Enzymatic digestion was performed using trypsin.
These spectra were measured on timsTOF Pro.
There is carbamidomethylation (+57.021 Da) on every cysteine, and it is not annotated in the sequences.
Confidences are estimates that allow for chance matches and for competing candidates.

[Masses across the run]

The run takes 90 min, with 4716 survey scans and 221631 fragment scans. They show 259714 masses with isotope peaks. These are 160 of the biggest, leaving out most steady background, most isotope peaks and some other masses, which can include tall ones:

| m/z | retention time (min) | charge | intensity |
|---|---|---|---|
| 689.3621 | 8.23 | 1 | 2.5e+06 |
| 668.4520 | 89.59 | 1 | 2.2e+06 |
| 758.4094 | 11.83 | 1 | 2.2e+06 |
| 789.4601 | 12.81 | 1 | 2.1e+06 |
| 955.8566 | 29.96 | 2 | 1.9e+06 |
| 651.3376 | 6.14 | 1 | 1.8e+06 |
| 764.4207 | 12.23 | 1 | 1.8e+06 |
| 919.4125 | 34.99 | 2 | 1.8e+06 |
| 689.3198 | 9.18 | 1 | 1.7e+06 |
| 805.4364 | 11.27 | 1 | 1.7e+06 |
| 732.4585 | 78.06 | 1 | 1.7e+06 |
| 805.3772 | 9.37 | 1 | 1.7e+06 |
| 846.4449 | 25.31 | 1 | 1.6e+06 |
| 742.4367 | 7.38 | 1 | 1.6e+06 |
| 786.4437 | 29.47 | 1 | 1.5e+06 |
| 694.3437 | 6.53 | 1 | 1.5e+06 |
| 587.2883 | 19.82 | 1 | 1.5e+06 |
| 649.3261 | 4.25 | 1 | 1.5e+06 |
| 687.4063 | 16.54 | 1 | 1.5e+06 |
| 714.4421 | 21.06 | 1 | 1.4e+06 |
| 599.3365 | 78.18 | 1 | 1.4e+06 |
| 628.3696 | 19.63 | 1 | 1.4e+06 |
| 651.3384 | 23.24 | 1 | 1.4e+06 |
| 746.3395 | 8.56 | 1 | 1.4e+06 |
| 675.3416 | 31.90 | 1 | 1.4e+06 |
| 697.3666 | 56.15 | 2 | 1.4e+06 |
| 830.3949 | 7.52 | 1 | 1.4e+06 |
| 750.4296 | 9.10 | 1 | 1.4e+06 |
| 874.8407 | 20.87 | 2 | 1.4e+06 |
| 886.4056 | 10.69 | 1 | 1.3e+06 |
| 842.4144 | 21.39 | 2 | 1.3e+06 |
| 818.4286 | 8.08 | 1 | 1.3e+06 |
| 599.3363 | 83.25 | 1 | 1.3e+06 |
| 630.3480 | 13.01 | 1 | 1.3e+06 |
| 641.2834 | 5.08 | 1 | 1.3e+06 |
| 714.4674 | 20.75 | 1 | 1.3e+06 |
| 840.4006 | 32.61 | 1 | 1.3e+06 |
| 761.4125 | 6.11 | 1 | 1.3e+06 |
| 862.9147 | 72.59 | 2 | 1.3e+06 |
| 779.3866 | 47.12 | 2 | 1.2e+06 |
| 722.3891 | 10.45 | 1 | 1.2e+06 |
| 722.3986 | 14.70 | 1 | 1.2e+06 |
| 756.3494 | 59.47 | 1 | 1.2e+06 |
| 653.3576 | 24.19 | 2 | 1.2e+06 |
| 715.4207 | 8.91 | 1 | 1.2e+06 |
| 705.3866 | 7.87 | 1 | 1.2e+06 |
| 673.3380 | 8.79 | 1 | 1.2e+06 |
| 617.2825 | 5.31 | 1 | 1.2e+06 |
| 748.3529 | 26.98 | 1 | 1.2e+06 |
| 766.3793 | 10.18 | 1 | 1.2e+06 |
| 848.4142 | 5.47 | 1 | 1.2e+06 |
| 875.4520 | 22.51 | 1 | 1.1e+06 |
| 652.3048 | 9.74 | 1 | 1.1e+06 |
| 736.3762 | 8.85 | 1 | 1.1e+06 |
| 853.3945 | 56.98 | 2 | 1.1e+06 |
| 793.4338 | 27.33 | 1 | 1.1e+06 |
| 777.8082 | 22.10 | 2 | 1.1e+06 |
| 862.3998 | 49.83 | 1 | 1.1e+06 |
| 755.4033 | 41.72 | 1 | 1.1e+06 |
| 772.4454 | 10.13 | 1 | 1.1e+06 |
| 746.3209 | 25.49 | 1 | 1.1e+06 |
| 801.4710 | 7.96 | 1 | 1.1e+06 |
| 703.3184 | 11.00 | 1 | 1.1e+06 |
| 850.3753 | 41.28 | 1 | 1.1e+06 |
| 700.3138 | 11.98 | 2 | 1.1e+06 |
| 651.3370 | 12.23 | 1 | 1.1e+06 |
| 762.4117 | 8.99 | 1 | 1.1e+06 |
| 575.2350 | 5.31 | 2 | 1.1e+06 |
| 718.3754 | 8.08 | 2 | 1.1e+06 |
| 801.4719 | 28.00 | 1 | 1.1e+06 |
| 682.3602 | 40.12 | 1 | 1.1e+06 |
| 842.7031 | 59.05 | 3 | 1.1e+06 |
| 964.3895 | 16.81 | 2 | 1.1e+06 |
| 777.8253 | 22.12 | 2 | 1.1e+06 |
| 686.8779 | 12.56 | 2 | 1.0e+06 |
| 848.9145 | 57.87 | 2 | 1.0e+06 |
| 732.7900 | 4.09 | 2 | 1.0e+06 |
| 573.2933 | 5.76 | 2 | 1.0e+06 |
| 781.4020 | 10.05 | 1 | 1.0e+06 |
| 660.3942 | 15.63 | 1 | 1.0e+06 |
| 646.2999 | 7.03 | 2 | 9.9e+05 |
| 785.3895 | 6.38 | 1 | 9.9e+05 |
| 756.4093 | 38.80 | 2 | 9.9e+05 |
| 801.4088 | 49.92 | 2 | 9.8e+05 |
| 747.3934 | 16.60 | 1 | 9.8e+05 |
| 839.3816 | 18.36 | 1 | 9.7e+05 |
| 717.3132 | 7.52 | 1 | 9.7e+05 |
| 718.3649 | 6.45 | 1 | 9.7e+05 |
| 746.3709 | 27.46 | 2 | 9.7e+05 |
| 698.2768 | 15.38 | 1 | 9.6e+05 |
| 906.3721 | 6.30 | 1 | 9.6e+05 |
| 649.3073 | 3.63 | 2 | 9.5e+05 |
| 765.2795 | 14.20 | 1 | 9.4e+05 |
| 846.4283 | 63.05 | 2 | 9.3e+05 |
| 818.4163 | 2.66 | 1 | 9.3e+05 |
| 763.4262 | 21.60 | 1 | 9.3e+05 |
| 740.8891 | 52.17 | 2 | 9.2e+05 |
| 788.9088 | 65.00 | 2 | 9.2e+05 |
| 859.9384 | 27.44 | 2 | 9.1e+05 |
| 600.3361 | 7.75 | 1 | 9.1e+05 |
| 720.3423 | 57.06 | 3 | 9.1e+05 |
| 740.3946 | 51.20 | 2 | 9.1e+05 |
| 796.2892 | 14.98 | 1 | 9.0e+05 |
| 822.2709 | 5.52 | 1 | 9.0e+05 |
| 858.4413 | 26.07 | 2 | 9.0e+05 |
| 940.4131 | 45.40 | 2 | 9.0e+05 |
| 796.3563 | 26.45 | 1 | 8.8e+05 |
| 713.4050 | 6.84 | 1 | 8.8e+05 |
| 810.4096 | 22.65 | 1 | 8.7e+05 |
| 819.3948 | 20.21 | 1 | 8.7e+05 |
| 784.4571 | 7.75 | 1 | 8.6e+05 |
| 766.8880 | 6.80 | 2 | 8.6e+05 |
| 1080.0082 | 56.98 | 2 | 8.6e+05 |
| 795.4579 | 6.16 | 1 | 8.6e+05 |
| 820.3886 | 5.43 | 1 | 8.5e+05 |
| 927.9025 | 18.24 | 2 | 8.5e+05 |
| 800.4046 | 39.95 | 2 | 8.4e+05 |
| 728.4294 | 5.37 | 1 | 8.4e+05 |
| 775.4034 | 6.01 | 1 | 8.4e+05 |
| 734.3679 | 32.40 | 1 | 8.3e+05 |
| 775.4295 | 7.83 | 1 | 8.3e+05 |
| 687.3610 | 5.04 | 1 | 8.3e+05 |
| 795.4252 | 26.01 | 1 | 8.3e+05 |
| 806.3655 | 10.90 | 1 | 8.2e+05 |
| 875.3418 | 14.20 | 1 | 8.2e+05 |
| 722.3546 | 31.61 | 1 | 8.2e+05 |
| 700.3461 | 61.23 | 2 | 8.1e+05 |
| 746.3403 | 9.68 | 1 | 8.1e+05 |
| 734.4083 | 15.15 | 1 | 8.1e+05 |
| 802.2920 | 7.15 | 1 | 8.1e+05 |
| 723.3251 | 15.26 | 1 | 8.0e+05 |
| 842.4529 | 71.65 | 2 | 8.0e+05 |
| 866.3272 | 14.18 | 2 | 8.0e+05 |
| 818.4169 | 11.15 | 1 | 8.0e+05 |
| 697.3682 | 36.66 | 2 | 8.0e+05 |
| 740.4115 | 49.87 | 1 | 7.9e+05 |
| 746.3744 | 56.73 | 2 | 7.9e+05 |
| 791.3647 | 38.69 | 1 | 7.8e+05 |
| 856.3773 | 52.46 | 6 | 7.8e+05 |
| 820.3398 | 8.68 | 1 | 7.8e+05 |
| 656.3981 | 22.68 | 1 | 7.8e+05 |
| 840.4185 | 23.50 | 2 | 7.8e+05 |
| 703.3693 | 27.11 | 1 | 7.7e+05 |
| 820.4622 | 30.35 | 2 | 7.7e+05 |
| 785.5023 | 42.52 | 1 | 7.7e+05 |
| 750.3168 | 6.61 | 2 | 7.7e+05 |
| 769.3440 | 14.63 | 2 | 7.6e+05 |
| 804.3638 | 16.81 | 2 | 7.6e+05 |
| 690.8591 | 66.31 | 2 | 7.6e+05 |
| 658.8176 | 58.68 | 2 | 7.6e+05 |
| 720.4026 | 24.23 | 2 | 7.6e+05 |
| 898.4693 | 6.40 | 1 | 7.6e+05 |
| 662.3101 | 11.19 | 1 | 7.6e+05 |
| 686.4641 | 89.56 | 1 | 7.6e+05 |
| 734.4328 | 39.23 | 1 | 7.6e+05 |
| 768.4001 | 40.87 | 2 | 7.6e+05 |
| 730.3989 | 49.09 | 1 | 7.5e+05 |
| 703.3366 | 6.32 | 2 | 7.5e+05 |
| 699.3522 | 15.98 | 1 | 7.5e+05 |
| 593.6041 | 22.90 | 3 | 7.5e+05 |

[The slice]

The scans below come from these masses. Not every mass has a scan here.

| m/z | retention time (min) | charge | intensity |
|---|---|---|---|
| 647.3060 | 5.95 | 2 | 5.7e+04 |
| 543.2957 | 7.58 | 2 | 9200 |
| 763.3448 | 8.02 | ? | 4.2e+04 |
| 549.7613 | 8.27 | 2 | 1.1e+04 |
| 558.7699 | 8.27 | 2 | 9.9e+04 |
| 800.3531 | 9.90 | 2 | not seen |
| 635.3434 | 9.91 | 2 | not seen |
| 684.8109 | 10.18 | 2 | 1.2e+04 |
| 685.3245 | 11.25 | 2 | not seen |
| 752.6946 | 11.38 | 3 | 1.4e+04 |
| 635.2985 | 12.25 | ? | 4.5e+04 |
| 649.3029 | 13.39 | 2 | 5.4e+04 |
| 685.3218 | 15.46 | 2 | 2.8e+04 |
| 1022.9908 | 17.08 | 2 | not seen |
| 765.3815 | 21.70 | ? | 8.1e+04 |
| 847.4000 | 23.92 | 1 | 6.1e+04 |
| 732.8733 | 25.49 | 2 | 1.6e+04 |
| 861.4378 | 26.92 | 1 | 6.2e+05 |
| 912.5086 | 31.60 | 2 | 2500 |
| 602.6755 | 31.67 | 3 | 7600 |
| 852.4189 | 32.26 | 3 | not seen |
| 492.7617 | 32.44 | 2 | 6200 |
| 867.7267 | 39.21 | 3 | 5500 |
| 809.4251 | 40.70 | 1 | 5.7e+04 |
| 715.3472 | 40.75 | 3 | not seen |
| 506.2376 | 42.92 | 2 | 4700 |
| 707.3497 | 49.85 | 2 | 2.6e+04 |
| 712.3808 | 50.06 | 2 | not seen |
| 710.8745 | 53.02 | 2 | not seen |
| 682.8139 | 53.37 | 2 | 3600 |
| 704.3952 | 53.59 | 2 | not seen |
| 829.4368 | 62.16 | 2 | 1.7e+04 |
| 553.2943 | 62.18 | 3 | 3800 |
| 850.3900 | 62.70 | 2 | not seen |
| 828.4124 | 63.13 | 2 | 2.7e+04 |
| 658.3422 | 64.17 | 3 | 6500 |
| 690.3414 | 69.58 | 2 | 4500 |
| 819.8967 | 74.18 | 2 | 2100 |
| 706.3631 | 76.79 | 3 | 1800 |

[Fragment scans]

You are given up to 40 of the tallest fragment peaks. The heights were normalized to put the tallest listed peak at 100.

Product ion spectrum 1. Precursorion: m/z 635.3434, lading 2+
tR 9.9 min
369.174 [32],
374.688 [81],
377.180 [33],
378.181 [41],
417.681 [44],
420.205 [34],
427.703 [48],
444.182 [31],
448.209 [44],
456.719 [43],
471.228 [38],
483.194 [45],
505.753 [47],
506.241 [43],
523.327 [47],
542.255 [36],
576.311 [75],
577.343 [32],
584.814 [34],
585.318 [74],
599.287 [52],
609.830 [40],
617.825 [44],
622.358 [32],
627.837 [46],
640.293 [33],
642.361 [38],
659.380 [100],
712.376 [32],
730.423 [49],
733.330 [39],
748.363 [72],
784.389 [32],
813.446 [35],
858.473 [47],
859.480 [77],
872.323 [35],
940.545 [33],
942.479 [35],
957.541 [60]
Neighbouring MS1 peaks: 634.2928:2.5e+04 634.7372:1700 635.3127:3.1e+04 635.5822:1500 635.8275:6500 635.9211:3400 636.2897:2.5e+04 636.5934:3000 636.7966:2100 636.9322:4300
Assignment: TQT[Dehydrated]VQAHYVLK
Estimated probability: 65%
Alternatives: T[Dehydrated]QTVQAHYVLK (confidence 20%)
Fragment annotation for the first candidate:
374.69 b_7²⁺
471.23 internal-AHYV
505.75 b_9²⁺
576.31 y_10-NH3²⁺
584.81 y_10²⁺
642.36 y_5-NH3
659.38 y_5
730.42 y_6
748.36 b_7
858.47 y_7
957.54 y_8

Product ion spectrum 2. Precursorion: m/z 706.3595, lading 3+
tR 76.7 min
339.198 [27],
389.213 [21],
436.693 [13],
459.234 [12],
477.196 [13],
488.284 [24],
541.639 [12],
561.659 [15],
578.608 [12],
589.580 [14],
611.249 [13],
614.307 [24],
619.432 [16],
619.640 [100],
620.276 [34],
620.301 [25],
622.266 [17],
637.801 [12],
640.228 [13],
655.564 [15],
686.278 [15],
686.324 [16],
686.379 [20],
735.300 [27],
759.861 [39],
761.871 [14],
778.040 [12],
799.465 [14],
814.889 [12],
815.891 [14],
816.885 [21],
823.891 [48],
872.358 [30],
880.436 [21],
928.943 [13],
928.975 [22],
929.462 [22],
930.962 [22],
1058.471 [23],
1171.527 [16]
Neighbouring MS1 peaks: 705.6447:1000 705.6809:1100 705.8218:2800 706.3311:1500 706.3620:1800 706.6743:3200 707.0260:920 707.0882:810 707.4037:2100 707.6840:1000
Assignment: FLPLQFVTLSVHDAENMR
Estimated probability: 90%
Fragment annotation:
339.20 internal-PLQ
389.21 internal-LQF
436.69 y_7²⁺
488.28 internal-LQFV
619.64 y_16³⁺
620.28 y_5
686.32 y_12²⁺
686.38 internal-PLQFVT
735.30 y_6
759.86 y_13²⁺
814.89 y_14-H2O²⁺
823.89 y_14²⁺
872.36 y_7
880.44 y_15²⁺
928.98 y_16²⁺
1058.47 y_9
1171.53 y_10

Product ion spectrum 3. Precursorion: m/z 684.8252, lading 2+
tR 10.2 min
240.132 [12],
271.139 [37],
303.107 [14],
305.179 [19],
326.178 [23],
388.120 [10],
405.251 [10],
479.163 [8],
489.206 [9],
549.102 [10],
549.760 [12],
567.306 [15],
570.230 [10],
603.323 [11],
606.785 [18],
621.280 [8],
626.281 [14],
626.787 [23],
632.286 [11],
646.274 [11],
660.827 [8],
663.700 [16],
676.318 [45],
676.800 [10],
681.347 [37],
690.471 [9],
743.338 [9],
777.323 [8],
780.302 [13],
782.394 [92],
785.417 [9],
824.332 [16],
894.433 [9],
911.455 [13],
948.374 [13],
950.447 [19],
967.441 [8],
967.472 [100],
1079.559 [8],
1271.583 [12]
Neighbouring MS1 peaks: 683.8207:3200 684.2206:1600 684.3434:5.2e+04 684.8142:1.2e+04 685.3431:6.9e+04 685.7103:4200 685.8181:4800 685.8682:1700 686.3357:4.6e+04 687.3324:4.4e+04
Assignment: VGNMGQTNYVASK
Estimated probability: 99%
Fragment annotation:
271.14 b_3
303.11 internal-GNM
305.18 y_3
549.76 y_10²⁺
567.31 y_5
570.23 b_6-NH3
606.79 y_11²⁺
626.28 y_12-H2O²⁺
676.32 precursor-NH3²⁺
681.35 y_6
782.39 y_7
948.37 b_9-NH3
950.45 y_9-NH3
967.47 y_9

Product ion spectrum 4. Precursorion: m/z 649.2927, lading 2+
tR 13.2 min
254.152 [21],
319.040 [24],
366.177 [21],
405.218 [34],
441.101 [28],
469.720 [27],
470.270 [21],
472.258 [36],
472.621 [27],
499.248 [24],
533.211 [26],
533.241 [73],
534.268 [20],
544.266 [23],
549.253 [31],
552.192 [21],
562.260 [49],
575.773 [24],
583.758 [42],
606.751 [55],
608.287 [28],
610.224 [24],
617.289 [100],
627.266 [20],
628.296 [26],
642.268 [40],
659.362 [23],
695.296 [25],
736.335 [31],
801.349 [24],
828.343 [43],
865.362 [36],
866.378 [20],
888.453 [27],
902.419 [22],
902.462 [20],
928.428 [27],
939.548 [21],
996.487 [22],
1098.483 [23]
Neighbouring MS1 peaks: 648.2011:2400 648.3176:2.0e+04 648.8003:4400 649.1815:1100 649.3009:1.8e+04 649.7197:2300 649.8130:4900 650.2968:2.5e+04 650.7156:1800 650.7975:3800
Assignment: no reliable match

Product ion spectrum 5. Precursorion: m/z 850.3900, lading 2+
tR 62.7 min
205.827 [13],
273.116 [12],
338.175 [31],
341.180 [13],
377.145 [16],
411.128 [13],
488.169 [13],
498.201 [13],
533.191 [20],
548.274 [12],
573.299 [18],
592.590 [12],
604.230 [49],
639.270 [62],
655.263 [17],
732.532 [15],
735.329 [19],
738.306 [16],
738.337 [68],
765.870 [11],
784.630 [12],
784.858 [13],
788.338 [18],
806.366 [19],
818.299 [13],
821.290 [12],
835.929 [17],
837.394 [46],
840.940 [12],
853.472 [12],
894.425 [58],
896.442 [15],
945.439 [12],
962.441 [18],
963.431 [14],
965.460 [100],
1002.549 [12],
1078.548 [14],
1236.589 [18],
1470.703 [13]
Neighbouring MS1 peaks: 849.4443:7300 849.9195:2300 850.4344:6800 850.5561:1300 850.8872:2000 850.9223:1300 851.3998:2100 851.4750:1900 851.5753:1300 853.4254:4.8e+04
Assignment: DNFSSAIAGVVEGDYR
Estimated probability: 99%
Fragment annotation:
338.18 y_2
377.15 b_3
533.19 b_5-H2O
604.23 b_6-H2O
639.27 y_5
735.33 b_7
738.34 y_6
788.34 b_8-H2O
806.37 b_8
837.39 y_7
894.43 y_8
945.44 b_10-NH3
962.44 b_10
965.46 y_9
1078.55 y_10
1236.59 y_12
1470.70 y_14

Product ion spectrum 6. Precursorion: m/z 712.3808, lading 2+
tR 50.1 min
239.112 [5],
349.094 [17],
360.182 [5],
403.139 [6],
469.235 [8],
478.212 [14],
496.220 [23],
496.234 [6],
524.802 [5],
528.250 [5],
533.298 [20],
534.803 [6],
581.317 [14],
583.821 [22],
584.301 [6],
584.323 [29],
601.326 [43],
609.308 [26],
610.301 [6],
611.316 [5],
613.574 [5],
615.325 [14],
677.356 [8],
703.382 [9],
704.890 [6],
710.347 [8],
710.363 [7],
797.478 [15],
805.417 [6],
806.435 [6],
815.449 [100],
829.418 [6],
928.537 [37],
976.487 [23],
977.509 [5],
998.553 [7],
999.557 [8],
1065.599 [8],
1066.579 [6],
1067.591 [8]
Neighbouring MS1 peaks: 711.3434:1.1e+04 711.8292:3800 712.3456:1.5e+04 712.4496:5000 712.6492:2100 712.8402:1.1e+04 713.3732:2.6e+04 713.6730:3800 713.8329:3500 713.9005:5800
Assignment: AWTHITIPESLR
Estimated probability: 99%
Fragment annotation:
239.11 internal-TH
478.21 b_4-H2O
496.23 b_4
524.80 y_9-NH3²⁺
533.30 y_9²⁺
581.32 a_5
583.82 y_10²⁺
584.30 y_5-NH3
584.32 y_10²⁺ iso1
601.33 y_5
609.31 b_5
703.38 precursor-H2O²⁺
710.36 b_6
805.42 b_7-H2O
815.45 y_7
928.54 y_8
1065.60 y_9

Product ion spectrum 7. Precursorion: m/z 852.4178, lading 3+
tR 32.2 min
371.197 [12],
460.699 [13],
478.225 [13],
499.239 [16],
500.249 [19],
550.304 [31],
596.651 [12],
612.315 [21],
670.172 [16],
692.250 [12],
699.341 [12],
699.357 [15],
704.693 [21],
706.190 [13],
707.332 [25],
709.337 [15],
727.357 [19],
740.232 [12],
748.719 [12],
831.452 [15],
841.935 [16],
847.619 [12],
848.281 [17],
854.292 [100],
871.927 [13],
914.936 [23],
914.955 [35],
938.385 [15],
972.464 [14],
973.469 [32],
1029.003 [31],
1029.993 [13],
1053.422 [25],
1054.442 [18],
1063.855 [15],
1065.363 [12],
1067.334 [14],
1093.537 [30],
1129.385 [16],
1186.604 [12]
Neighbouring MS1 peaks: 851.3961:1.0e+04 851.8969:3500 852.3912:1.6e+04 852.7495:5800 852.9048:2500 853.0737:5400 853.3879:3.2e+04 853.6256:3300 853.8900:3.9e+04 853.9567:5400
Assignment: SPSVQIDSGSSIPSDQRPSVQIDR
Estimated probability: 60%
Alternatives: other (confidence 40%)
Fragment annotation:
371.20 b_4
499.24 b_5
699.36 y_12²⁺
709.34 b_7-H2O
727.36 b_7
914.96 y_17²⁺
972.46 y_18²⁺
1029.00 y_19²⁺

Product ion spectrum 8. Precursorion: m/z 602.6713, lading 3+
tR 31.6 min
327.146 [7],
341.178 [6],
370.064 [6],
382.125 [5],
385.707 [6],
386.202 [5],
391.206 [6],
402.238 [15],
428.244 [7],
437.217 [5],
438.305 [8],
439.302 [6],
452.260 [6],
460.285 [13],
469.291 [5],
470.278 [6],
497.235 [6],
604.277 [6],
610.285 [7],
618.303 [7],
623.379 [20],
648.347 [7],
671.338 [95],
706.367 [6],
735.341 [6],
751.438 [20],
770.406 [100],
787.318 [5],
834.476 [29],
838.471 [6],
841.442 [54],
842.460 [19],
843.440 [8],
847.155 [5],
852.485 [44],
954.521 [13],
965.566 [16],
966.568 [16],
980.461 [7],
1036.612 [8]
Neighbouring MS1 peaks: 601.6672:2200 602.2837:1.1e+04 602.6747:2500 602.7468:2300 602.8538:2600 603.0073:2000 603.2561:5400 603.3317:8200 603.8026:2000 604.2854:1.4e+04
Assignment: KPVLGQAGTLAVGT[Dehydrated]EGGLR
Estimated probability: 25%
Alternatives: KPVLGQAGTLAVGTE[Dehydrated]GGLR (confidence 15%); other (confidence 60%)
Fragment annotation for the first candidate:
385.71 y_8²⁺
402.24 y_4
438.31 b_4
623.38 b_6
671.34 y_7
751.44 b_8
770.41 y_8
834.48 b_9-H2O
841.44 y_9
852.49 b_9
954.52 y_10
965.57 b_10
966.57 b_10 iso1
1036.61 b_11

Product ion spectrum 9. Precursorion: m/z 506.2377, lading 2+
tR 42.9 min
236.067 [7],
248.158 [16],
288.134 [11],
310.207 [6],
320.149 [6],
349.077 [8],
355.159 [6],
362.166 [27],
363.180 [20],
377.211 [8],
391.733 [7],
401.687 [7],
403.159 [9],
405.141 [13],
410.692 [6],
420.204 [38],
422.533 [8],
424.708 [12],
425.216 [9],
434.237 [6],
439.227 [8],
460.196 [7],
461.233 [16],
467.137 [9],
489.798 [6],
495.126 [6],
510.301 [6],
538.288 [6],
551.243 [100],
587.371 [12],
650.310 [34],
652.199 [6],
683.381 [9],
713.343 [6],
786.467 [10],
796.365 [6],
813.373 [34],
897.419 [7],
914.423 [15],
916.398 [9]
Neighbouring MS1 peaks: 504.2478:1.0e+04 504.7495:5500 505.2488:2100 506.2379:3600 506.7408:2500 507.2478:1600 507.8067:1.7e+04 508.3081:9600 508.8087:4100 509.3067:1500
Assignment: PTYVMGDTK
Estimated probability: 99%
Fragment annotation:
248.16 y_2
288.13 internal-VMG
362.17 b_3
363.18 y_3
403.16 internal-VMGD
405.14 internal-MGDT
420.20 y_4
461.23 b_4
551.24 y_5
650.31 y_6
813.37 y_7
914.42 y_8

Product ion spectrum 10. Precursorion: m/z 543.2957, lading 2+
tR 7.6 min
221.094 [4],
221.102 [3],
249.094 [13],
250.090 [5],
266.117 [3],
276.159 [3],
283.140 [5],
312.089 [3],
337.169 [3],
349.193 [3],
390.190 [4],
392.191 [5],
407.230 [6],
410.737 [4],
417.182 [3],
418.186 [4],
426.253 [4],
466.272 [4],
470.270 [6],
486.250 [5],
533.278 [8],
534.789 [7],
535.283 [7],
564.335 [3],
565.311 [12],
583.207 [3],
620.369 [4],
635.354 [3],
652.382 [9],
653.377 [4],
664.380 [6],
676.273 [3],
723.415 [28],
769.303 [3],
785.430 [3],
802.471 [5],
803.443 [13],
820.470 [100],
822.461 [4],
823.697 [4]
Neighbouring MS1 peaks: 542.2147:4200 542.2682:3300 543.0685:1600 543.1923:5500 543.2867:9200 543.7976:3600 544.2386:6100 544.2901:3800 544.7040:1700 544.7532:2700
Assignment: QHPAAHGVLR
Estimated probability: 30%
Alternatives: other (confidence 70%)
Fragment annotation:
249.09 b_2-NH3
410.74 y_8²⁺
417.18 b_4-NH3
534.79 precursor-NH3²⁺
564.34 y_5-NH3
635.35 y_6-NH3
652.38 y_6
723.42 y_7
803.44 y_8-NH3
820.47 y_8

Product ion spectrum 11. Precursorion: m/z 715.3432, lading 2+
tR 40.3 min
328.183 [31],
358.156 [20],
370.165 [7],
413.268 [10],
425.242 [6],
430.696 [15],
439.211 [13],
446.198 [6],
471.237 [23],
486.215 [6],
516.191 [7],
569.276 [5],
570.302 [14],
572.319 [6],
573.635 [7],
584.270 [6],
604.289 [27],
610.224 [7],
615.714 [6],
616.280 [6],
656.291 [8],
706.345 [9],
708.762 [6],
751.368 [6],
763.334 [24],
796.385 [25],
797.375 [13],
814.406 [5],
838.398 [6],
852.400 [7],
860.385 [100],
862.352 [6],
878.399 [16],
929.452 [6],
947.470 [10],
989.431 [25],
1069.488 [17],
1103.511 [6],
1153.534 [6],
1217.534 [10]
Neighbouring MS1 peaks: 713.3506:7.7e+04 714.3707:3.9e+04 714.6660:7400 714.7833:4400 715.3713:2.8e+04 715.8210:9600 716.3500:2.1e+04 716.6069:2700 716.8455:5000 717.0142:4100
Assignment: LVDLEPGT[Dehydrated]M[Oxidation]DSVR
Estimated probability: 35%
Alternatives: LVDLEPGTM[Oxidation]DS[Dehydrated]VR (confidence 25%); LVDLEPGTM[Oxidation]D[Dehydrated]SVR (confidence 25%); other (confidence 15%)
Fragment annotation for the first candidate:
328.18 b_3
358.16 internal-DLE
430.70 y_8²⁺
486.22 y_9-H2O²⁺
706.35 precursor-H2O²⁺
763.33 y_7
796.39 y_8-CH4SO
860.39 y_8
989.43 y_9
1153.53 y_11-CH4SO
1217.53 y_11

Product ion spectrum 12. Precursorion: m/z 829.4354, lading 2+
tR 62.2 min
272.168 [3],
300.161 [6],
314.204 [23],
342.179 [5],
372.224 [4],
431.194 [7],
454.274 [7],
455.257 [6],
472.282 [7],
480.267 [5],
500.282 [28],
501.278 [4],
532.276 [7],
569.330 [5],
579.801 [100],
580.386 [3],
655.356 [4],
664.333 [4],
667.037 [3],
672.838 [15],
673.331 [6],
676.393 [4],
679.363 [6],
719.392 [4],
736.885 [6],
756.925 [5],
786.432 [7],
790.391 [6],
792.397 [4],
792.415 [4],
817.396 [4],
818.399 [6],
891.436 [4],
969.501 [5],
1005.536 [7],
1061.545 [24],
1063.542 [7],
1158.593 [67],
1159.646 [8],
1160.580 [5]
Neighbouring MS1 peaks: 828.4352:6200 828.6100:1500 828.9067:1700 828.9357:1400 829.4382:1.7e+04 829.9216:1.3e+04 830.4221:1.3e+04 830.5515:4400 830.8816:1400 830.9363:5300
Assignment: SLLWPGLTFYHAPR
Estimated probability: 99%
Fragment annotation:
272.17 y_2
314.20 b_3
480.27 y_4
500.28 b_4
579.80 y_10²⁺
672.84 y_11²⁺
790.39 y_6
891.44 y_7
1061.55 y_9
1158.59 y_10

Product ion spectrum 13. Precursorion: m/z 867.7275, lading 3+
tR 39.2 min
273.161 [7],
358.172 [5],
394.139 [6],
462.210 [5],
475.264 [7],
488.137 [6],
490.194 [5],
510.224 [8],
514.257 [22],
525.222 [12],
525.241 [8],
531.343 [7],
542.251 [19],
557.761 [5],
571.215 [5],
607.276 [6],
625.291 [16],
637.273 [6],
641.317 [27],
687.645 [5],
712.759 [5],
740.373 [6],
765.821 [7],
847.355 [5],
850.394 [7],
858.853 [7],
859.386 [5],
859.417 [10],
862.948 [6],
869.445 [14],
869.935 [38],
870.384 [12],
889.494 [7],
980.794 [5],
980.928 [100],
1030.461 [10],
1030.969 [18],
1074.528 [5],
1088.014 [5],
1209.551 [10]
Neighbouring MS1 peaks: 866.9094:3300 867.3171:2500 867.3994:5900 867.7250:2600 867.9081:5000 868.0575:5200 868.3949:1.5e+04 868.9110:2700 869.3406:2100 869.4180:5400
Assignment: GQDQIVPGLYACGEAACASVHGANR
Estimated probability: 60%
Alternatives: other (confidence 40%)
Fragment annotation:
514.26 a_5
525.22 b_5-NH3
542.25 b_5
641.32 b_6
740.37 y_7
765.82 y_15²⁺
847.36 y_16²⁺
980.93 y_19²⁺
1030.46 y_20²⁺
1030.97 y_20²⁺ iso1

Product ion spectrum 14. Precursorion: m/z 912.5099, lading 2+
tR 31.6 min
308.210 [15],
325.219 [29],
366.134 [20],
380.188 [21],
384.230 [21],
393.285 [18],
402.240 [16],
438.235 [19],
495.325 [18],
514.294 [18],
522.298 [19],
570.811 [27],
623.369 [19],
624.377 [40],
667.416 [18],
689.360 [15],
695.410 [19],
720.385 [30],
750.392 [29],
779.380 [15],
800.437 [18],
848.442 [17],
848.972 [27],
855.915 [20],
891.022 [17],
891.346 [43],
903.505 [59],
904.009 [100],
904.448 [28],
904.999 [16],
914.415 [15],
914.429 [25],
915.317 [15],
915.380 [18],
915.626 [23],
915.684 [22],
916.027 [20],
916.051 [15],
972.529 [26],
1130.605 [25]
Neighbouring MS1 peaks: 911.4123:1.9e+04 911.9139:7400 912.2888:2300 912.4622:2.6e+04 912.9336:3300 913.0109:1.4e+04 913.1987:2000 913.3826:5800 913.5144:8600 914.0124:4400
Assignment: KPVLGQAGTLAVGTEGGLR
Estimated probability: 90%
Fragment annotation:
325.22 b_3
384.23 y_4-H2O
402.24 y_4
495.33 b_5
623.37 b_6
689.36 y_7
750.39 y_16²⁺
903.51 precursor-H2O²⁺
904.01 precursor-NH3²⁺
972.53 y_10
1130.61 y_12

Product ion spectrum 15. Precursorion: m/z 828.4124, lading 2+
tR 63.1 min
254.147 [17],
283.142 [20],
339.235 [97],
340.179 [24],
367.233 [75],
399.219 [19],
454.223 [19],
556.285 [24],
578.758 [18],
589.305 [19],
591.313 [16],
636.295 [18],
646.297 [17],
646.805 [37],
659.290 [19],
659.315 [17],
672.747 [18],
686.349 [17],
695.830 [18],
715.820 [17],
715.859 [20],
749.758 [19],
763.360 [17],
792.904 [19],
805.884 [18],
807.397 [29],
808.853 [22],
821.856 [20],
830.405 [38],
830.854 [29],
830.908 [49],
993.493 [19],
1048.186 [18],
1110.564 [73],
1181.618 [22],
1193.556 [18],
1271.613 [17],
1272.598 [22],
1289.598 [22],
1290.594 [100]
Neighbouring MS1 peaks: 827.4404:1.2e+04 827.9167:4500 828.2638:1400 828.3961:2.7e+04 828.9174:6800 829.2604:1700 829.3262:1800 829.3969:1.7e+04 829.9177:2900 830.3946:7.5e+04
Assignment: IGLDFCKYLVLDEA
Estimated probability: 35%
Alternatives: PFPGHPFRRTCGAR (confidence 20%); other (confidence 45%)
Fragment annotation for the first candidate:
399.22 b_4
763.36 y_13-NH3²⁺
1110.56 b_9

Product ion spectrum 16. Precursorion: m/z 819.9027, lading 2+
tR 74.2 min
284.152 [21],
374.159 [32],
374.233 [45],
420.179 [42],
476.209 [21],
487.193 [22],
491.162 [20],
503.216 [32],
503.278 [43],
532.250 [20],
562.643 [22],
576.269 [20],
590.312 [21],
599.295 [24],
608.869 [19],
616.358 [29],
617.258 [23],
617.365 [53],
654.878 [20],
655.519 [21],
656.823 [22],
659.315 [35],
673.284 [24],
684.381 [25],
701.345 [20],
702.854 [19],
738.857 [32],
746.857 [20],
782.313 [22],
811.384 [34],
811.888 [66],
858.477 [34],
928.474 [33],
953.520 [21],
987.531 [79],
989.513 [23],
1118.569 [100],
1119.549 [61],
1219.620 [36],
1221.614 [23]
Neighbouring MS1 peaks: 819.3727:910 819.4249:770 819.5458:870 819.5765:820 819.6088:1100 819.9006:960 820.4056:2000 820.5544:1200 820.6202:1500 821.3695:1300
Assignment: FSANTMEEIIENLK
Estimated probability: 99%
Fragment annotation:
374.23 y_3
420.18 b_4
503.22 b_5-H2O
503.28 y_4
616.36 y_5
702.85 y_12²⁺
811.38 precursor-NH3²⁺
811.89 precursor-NH3²⁺ iso1
858.48 y_7
987.53 y_8
1118.57 y_9
1219.62 y_10

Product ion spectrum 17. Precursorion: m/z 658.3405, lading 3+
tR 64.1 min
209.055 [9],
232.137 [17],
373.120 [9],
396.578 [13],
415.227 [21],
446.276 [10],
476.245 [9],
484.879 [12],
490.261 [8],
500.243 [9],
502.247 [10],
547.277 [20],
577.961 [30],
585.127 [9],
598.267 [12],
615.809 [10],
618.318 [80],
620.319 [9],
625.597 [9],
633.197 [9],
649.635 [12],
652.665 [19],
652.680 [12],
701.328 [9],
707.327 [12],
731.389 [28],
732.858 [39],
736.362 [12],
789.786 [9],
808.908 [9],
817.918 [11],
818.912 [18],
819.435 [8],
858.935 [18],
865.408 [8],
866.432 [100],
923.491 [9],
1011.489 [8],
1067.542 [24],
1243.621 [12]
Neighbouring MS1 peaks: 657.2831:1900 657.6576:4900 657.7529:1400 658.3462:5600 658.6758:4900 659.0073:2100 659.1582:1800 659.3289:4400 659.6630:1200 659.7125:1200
Assignment: QLPGLFSYAQHIASIDGR
Estimated probability: 90%
Fragment annotation:
232.14 y_2
415.23 internal-PGLF
547.28 y_5
577.96 y_16³⁺
615.81 y_11²⁺
618.32 y_6
652.67 precursor-NH3³⁺
731.39 y_7
732.86 y_13²⁺
808.91 y_15-H2O²⁺
817.92 y_15²⁺
866.43 y_16²⁺
1067.54 y_10

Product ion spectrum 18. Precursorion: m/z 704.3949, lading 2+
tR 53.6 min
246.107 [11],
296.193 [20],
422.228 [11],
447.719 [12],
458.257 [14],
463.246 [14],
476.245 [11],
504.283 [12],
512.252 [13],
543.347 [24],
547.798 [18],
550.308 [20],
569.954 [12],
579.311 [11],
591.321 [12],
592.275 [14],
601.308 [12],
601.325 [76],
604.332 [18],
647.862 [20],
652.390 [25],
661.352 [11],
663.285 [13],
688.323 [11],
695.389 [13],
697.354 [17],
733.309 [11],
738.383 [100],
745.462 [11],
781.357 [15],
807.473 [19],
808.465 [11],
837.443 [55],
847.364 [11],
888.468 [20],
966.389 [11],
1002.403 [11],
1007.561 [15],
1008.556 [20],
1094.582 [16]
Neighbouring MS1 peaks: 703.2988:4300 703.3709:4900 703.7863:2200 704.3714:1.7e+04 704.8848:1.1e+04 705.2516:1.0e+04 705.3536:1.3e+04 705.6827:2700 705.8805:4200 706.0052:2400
Assignment: LSLSGIVHPELSR
Estimated probability: 50%
Alternatives: LSLSGLVHPELSR (confidence 50%)
Fragment annotation for the first candidate:
296.19 b_3-H2O
458.26 b_5
504.28 y_4
547.80 y_10²⁺
601.33 y_5
604.33 y_11²⁺
647.86 y_12²⁺
652.39 b_7-H2O
695.39 precursor-H2O²⁺
738.38 y_6
807.47 b_8
837.44 y_7
1007.56 y_9
1094.58 y_10

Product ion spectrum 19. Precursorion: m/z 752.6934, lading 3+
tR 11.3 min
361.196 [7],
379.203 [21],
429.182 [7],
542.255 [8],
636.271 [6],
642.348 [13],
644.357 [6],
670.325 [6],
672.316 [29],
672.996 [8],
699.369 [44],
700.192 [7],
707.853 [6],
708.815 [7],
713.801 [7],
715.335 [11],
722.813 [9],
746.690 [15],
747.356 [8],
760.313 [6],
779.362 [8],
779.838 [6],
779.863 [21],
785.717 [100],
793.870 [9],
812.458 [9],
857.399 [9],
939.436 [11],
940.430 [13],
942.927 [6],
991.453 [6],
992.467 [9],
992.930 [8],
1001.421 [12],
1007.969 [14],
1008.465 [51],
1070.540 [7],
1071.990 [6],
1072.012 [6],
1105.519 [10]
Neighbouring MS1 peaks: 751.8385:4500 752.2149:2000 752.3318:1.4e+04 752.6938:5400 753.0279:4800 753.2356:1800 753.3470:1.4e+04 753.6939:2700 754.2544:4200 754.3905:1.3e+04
Assignment: LQHYQESDKGEELGPGNVQK
Estimated probability: 99%
Fragment annotation:
361.20 b_3-H2O
379.20 b_3
429.18 internal-QHY
642.35 y_6
670.33 b_5
672.32 y_18³⁺
699.37 y_7
713.80 b_12-H2O²⁺
722.81 b_12²⁺
746.69 precursor-H2O³⁺
779.36 b_13²⁺
793.87 y_15²⁺
812.46 y_8
939.44 y_17²⁺
991.45 b_18²⁺
1001.42 b_8
1007.97 y_18²⁺
1070.54 y_10
1072.01 y_19²⁺

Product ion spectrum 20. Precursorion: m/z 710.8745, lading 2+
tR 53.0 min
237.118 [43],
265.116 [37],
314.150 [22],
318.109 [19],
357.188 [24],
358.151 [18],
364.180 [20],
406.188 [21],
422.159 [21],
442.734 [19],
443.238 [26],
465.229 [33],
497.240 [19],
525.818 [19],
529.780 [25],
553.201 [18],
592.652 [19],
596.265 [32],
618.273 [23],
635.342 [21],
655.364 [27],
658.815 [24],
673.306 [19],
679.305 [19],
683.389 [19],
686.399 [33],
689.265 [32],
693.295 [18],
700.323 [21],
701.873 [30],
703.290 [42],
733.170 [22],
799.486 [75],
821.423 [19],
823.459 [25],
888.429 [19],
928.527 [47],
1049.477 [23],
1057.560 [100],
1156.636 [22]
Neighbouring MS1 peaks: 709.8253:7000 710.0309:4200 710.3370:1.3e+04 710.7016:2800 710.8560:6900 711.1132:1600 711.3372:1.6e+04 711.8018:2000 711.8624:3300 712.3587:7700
Assignment: TYVEEITDLPIK
Estimated probability: 90%
Fragment annotation:
237.12 a_2
265.12 b_2
364.18 b_3
686.40 y_6
701.87 precursor-H2O²⁺
799.49 y_7
928.53 y_8
1057.56 y_9
1156.64 y_10

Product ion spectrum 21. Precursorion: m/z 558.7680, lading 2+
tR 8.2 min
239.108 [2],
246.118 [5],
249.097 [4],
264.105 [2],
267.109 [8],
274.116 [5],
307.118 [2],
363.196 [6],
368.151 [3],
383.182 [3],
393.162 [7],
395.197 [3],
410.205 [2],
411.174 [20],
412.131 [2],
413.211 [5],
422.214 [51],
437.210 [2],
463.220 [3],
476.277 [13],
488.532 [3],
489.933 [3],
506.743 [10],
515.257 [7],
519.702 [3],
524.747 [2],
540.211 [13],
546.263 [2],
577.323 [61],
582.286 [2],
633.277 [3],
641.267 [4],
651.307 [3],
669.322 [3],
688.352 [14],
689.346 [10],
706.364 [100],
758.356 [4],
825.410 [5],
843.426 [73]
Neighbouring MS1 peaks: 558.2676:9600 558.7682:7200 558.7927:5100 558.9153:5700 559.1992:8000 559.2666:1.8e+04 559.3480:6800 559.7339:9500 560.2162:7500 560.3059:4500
Assignment: SWHETLTSR
Estimated probability: 99%
Fragment annotation:
246.12 a_2
249.10 internal-HE-H2O
267.11 internal-HE
274.12 b_2
363.20 y_3
368.15 internal-HET
383.18 a_3
393.16 b_3-H2O
411.17 b_3
413.21 y_7-H2O²⁺
422.21 y_7²⁺
476.28 y_4
506.74 y_8-NH3²⁺
515.26 y_8²⁺
540.21 b_4
577.32 y_5
641.27 b_5
688.35 y_6-H2O
689.35 y_6-NH3
706.36 y_6
825.41 y_7-H2O
843.43 y_7

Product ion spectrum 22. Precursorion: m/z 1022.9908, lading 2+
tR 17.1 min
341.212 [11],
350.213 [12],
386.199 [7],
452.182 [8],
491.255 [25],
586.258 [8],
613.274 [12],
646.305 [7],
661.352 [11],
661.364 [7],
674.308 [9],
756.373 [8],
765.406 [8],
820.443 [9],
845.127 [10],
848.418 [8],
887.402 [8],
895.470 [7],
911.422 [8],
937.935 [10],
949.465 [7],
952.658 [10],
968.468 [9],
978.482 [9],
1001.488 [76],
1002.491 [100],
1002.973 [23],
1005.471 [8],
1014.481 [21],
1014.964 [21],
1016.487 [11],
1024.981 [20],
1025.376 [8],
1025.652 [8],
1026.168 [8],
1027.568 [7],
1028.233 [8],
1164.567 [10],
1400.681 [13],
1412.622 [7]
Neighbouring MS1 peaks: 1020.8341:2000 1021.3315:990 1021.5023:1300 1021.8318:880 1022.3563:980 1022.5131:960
Assignment: AVKSSEHVSEGETAVLACK[Carbamyl]
Estimated probability: 25%
Alternatives: AVK[Carbamyl]SSEHVSEGETAVLACK (confidence 15%); other (confidence 60%)
Fragment annotation for the first candidate:
756.37 b_15²⁺
820.44 b_8-H2O
848.42 b_17²⁺
937.94 y_17²⁺
978.48 y_18-H2O²⁺
1014.48 precursor-NH3²⁺

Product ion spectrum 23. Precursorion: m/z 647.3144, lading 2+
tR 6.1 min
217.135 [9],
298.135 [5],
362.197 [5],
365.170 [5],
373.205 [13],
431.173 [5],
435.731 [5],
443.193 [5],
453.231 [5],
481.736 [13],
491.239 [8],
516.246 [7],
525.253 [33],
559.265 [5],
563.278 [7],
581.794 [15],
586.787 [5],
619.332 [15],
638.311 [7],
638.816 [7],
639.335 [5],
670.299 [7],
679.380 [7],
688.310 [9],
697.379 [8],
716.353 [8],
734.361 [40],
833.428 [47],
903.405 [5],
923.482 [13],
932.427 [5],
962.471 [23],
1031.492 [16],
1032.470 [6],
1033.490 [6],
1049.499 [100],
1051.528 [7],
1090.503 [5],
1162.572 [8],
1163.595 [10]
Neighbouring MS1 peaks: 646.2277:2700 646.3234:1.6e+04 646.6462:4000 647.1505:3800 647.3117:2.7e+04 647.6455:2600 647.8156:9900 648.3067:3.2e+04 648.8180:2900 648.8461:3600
Assignment: MISEVDKEGTGK
Estimated probability: 99%
Fragment annotation:
217.14 a_2
362.20 y_4
431.17 internal-SEVD
443.19 b_4-H2O
481.74 y_9²⁺
491.24 y_5
516.25 y_10-H2O²⁺
525.25 y_10²⁺
581.79 y_11²⁺
619.33 y_6
638.31 precursor-H2O²⁺
638.82 precursor-H2O²⁺ iso1
716.35 y_7-H2O
734.36 y_7
833.43 y_8
932.43 b_8
962.47 y_9
1031.49 y_10-H2O
1032.47 y_10-NH3
1049.50 y_10
1090.50 b_10
1162.57 y_11

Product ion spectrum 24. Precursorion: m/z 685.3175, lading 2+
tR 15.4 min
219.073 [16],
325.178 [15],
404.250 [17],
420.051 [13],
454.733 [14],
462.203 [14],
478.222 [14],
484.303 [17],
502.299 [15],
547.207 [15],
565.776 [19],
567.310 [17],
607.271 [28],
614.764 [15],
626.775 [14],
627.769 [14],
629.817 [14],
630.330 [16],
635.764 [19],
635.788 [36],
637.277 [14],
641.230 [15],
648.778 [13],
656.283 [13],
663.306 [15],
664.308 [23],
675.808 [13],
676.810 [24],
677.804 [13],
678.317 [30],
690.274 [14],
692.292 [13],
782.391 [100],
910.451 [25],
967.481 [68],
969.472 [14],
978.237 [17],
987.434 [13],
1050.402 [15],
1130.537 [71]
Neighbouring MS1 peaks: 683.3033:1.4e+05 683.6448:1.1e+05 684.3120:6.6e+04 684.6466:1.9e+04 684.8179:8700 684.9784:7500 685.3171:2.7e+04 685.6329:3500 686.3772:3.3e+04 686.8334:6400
Compared with scan 3, this peptide measures about 0.98 Da heavier. The peaks in common include scan 3's y_5, y_7 and y_9. Shifted by that mass, divided by the ion's charge: that scan's y_11²⁺ to 607.27.
Assignment: VGN[Deamidated]MGQTNYVASK
Estimated probability: 95%
Fragment annotation:
404.25 y_4
567.31 y_5
607.27 y_11²⁺
626.78 y_12-H2O²⁺
635.79 y_12²⁺
676.81 precursor-NH3²⁺
782.39 y_7
910.45 y_8
967.48 y_9

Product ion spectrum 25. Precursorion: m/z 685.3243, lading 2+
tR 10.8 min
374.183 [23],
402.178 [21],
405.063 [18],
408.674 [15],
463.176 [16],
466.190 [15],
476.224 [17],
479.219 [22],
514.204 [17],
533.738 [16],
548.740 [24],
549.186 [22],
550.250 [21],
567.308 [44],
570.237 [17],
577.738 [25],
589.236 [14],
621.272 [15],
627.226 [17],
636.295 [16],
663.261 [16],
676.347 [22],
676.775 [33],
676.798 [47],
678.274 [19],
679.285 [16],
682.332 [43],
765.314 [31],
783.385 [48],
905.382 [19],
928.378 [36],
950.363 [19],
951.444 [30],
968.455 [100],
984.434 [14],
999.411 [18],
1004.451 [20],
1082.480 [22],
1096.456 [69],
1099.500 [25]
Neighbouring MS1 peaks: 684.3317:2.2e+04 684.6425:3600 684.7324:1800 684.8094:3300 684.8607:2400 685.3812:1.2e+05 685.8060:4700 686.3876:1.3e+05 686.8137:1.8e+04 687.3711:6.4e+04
Compared with scan 3, this peptide measures about 1.00 Da heavier. The peaks in common include scan 3's y_5. Shifted by that mass, divided by the ion's charge: that scan's y_6 to 682.33, y_7 to 783.39, y_9 to 968.46, y_10²⁺ to 550.25.
Assignment: VGNMGQTN[Deamidated]YVASK
Estimated probability: 60%
Alternatives: other (confidence 40%)
Fragment annotation:
374.18 a_4
402.18 b_4
476.22 y_9-NH3²⁺
550.25 y_10²⁺
567.31 y_5
570.24 b_6-NH3
676.80 precursor-NH3²⁺
682.33 y_6
783.39 y_7
951.44 y_9-NH3
968.46 y_9
1082.48 y_10-NH3
1099.50 y_10

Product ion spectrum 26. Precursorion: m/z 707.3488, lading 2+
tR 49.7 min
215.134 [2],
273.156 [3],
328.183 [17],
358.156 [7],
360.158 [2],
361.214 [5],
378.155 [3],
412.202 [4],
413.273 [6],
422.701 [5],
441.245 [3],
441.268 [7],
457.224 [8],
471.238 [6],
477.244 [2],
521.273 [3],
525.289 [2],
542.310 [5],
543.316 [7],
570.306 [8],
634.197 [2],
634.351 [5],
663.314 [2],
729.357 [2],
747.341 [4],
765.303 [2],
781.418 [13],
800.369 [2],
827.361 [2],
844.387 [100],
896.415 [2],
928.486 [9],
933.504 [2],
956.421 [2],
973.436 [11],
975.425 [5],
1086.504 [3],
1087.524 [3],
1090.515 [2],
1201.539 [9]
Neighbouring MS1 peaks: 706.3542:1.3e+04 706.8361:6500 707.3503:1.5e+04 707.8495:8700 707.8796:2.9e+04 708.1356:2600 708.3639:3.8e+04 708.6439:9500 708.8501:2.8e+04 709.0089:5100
Assignment: LVDLEPGT[Dehydrated]MDSVR
Estimated probability: 50%
Alternatives: LVDLEPGTMD[Dehydrated]SVR (confidence 35%); other (confidence 15%)
Fragment annotation for the first candidate:
328.18 b_3
358.16 internal-DLE
361.21 y_3
413.27 a_4
422.70 y_8²⁺
441.27 b_4
457.22 internal-VDLE
542.31 a_5
570.31 b_5
747.34 y_7
827.36 y_8-NH3
844.39 y_8
956.42 y_9-NH3
973.44 y_9
1086.50 y_10
1201.54 y_11

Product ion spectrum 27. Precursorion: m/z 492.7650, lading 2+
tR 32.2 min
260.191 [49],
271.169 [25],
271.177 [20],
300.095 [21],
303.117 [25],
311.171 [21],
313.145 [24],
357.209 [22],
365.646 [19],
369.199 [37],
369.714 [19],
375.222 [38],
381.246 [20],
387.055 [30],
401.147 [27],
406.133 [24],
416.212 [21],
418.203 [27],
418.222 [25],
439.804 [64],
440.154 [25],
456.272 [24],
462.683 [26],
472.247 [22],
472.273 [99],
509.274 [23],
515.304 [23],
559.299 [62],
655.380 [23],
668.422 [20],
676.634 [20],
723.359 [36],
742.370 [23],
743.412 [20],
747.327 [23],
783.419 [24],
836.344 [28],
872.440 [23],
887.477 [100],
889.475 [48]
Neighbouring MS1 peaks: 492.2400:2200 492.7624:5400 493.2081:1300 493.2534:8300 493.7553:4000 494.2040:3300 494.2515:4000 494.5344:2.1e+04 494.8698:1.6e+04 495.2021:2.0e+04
Assignment: PSQLSPDLK
Estimated probability: 99%
Fragment annotation:
260.19 y_2
313.15 b_3
357.21 y_3-H2O
375.22 y_3
416.21 internal-SQLS
472.27 y_4
559.30 y_5
783.42 y_7-NH3
887.48 y_8

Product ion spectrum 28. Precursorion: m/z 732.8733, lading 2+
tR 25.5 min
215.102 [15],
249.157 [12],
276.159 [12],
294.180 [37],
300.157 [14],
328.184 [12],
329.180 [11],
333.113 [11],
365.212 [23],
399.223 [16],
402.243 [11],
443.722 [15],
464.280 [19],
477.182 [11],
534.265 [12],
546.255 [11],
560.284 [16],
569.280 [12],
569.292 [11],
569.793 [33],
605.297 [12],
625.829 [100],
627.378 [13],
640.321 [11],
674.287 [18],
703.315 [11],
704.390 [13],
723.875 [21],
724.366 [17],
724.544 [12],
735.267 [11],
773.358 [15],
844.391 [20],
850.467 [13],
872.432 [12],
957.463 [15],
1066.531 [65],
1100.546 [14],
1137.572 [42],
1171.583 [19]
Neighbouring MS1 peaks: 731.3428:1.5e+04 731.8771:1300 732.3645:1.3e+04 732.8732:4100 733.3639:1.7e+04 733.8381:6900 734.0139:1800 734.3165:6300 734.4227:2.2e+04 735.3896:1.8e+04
Assignment: DVIATDKEEVAFK
Estimated probability: 99%
Fragment annotation:
215.10 b_2
294.18 y_2
300.16 internal-EVA
328.18 b_3
365.21 y_3
399.22 b_4
464.28 y_4
560.28 y_10-H2O²⁺
569.29 y_10²⁺
625.83 y_11²⁺
723.88 precursor-H2O²⁺
724.37 precursor-NH3²⁺
850.47 y_7
872.43 b_8
1066.53 y_9
1100.55 b_10
1137.57 y_10
1171.58 b_11

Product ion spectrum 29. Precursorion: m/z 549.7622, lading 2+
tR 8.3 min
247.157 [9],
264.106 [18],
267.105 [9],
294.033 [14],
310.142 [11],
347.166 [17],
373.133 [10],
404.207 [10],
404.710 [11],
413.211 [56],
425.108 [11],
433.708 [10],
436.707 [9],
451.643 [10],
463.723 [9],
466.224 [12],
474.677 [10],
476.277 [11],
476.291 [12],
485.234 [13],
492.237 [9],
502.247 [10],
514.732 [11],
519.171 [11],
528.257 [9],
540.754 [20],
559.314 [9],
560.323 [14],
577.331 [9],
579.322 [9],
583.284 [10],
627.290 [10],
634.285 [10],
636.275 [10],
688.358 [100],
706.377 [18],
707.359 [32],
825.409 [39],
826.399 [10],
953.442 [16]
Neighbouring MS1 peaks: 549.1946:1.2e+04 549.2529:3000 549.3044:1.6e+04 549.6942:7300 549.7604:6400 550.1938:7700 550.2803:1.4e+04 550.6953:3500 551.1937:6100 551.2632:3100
Assignment: SWHET[Dehydrated]LTSR
Estimated probability: 50%
Alternatives: SWHE[Dehydrated]TLTSR (confidence 35%); other (confidence 15%)
Fragment annotation for the first candidate:
404.21 y_7-H2O²⁺
413.21 y_7²⁺
476.28 y_4
540.75 precursor-H2O²⁺
559.31 y_5
688.36 y_6
825.41 y_7

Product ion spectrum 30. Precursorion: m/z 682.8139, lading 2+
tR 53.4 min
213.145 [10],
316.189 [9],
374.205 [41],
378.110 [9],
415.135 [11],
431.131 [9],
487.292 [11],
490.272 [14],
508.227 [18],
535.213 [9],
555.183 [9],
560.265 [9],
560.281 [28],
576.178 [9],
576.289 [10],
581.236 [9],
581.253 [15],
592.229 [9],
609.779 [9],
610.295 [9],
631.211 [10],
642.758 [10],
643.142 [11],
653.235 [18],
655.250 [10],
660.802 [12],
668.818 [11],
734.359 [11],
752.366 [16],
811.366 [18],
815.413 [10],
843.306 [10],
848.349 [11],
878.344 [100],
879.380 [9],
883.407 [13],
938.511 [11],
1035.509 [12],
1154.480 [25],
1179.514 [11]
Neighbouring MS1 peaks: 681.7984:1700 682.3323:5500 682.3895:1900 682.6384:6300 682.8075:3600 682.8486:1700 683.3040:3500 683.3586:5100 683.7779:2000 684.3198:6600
Assignment: PLYIPQCGECK
Estimated probability: 75%
Alternatives: other (confidence 25%)
Fragment annotation:
374.21 b_3
487.29 b_4
653.24 y_5
878.34 y_7
1154.48 y_9

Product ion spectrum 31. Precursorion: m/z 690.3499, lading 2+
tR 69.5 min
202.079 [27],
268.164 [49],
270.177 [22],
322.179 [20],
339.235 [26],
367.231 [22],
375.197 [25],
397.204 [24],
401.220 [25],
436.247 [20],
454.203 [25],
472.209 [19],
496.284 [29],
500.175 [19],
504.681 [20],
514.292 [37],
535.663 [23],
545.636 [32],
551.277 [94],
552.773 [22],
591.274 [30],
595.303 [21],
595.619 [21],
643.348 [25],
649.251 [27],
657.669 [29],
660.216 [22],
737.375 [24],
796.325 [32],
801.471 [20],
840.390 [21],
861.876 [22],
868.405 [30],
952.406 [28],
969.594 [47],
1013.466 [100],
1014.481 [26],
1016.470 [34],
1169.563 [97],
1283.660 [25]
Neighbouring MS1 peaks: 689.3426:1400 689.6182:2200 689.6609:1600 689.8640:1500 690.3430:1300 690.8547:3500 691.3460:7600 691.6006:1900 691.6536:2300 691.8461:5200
Assignment: PLGVFEWDAFAK
Estimated probability: 50%
Alternatives: PIGVFEWDAFAK (confidence 50%)
Fragment annotation for the first candidate:
268.16 b_3
339.24 a_4
367.23 b_4
436.25 y_4
496.28 b_5-H2O
514.29 b_5
551.28 y_5
643.35 b_6
737.38 y_6
1013.47 y_8
1169.56 y_10

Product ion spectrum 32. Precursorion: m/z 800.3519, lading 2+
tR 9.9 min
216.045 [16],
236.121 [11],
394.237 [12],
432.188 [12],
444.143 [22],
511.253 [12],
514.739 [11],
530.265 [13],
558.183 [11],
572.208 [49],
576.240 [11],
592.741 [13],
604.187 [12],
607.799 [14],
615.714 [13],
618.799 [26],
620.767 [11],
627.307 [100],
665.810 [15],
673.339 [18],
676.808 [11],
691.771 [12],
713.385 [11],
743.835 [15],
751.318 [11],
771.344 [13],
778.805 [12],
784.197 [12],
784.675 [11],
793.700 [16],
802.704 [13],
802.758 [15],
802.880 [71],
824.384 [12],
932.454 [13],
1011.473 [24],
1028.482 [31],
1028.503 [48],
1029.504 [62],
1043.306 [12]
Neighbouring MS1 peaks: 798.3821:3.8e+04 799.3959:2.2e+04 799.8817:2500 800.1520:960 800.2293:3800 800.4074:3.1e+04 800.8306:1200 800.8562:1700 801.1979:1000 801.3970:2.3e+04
Assignment: ACDPQPNGENAISAR
Estimated probability: 60%
Alternatives: other (confidence 40%)
Fragment annotation:
572.21 b_5
618.80 y_12-NH3²⁺
627.31 y_12²⁺
1011.47 y_10-NH3
1028.50 y_10
1029.50 y_10 iso1

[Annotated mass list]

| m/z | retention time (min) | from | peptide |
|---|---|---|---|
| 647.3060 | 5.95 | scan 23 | MISEVDKEGTGK |
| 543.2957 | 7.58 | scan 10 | QHPAAHGVLR (only a guess) |
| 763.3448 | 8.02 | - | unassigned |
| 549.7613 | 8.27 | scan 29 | SWHET[Dehydrated]LTSR (only a guess) |
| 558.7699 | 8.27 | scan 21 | SWHETLTSR |
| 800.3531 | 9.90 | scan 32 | ACDPQPNGENAISAR (uncertain) |
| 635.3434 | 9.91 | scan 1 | TQT[Dehydrated]VQAHYVLK (site uncertain) |
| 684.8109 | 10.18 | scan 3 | VGNMGQTNYVASK |
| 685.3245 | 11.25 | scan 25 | VGNMGQTN[Deamidated]YVASK (uncertain) |
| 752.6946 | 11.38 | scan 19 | LQHYQESDKGEELGPGNVQK |
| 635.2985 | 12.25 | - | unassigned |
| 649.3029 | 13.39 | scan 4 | unassigned |
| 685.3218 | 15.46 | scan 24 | VGN[Deamidated]MGQTNYVASK |
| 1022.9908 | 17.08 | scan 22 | AVKSSEHVSEGETAVLACK[Carbamyl] (only a guess) |
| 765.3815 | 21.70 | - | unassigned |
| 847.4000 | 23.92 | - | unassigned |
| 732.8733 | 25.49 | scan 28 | DVIATDKEEVAFK |
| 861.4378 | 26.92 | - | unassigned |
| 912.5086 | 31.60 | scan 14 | KPVLGQAGTLAVGTEGGLR |
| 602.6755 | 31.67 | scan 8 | KPVLGQAGTLAVGT[Dehydrated]EGGLR (only a guess) |
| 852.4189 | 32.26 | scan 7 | SPSVQIDSGSSIPSDQRPSVQIDR (uncertain) |
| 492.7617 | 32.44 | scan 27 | PSQLSPDLK |
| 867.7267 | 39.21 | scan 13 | GQDQIVPGLYACGEAACASVHGANR (uncertain) |
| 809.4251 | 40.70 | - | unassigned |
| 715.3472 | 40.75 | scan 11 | LVDLEPGT[Dehydrated]M[Oxidation]DSVR (site uncertain) |
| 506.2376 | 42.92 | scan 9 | PTYVMGDTK |
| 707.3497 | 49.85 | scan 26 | LVDLEPGT[Dehydrated]MDSVR (site uncertain) |
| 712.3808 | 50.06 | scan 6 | AWTHITIPESLR |
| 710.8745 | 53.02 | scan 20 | TYVEEITDLPIK |
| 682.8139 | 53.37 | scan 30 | PLYIPQCGECK (uncertain) |
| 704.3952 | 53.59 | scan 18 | LSLSGIVHPELSR (I or L uncertain) |
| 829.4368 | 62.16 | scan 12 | SLLWPGLTFYHAPR |
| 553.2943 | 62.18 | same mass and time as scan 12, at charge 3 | SLLWPGLTFYHAPR |
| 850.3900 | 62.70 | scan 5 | DNFSSAIAGVVEGDYR |
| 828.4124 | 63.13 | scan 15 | IGLDFCKYLVLDEA (only a guess) |
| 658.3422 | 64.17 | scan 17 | QLPGLFSYAQHIASIDGR |
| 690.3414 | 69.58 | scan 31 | PLGVFEWDAFAK (I or L uncertain) |
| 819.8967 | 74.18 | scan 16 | FSANTMEEIIENLK |
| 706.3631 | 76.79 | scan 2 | FLPLQFVTLSVHDAENMR |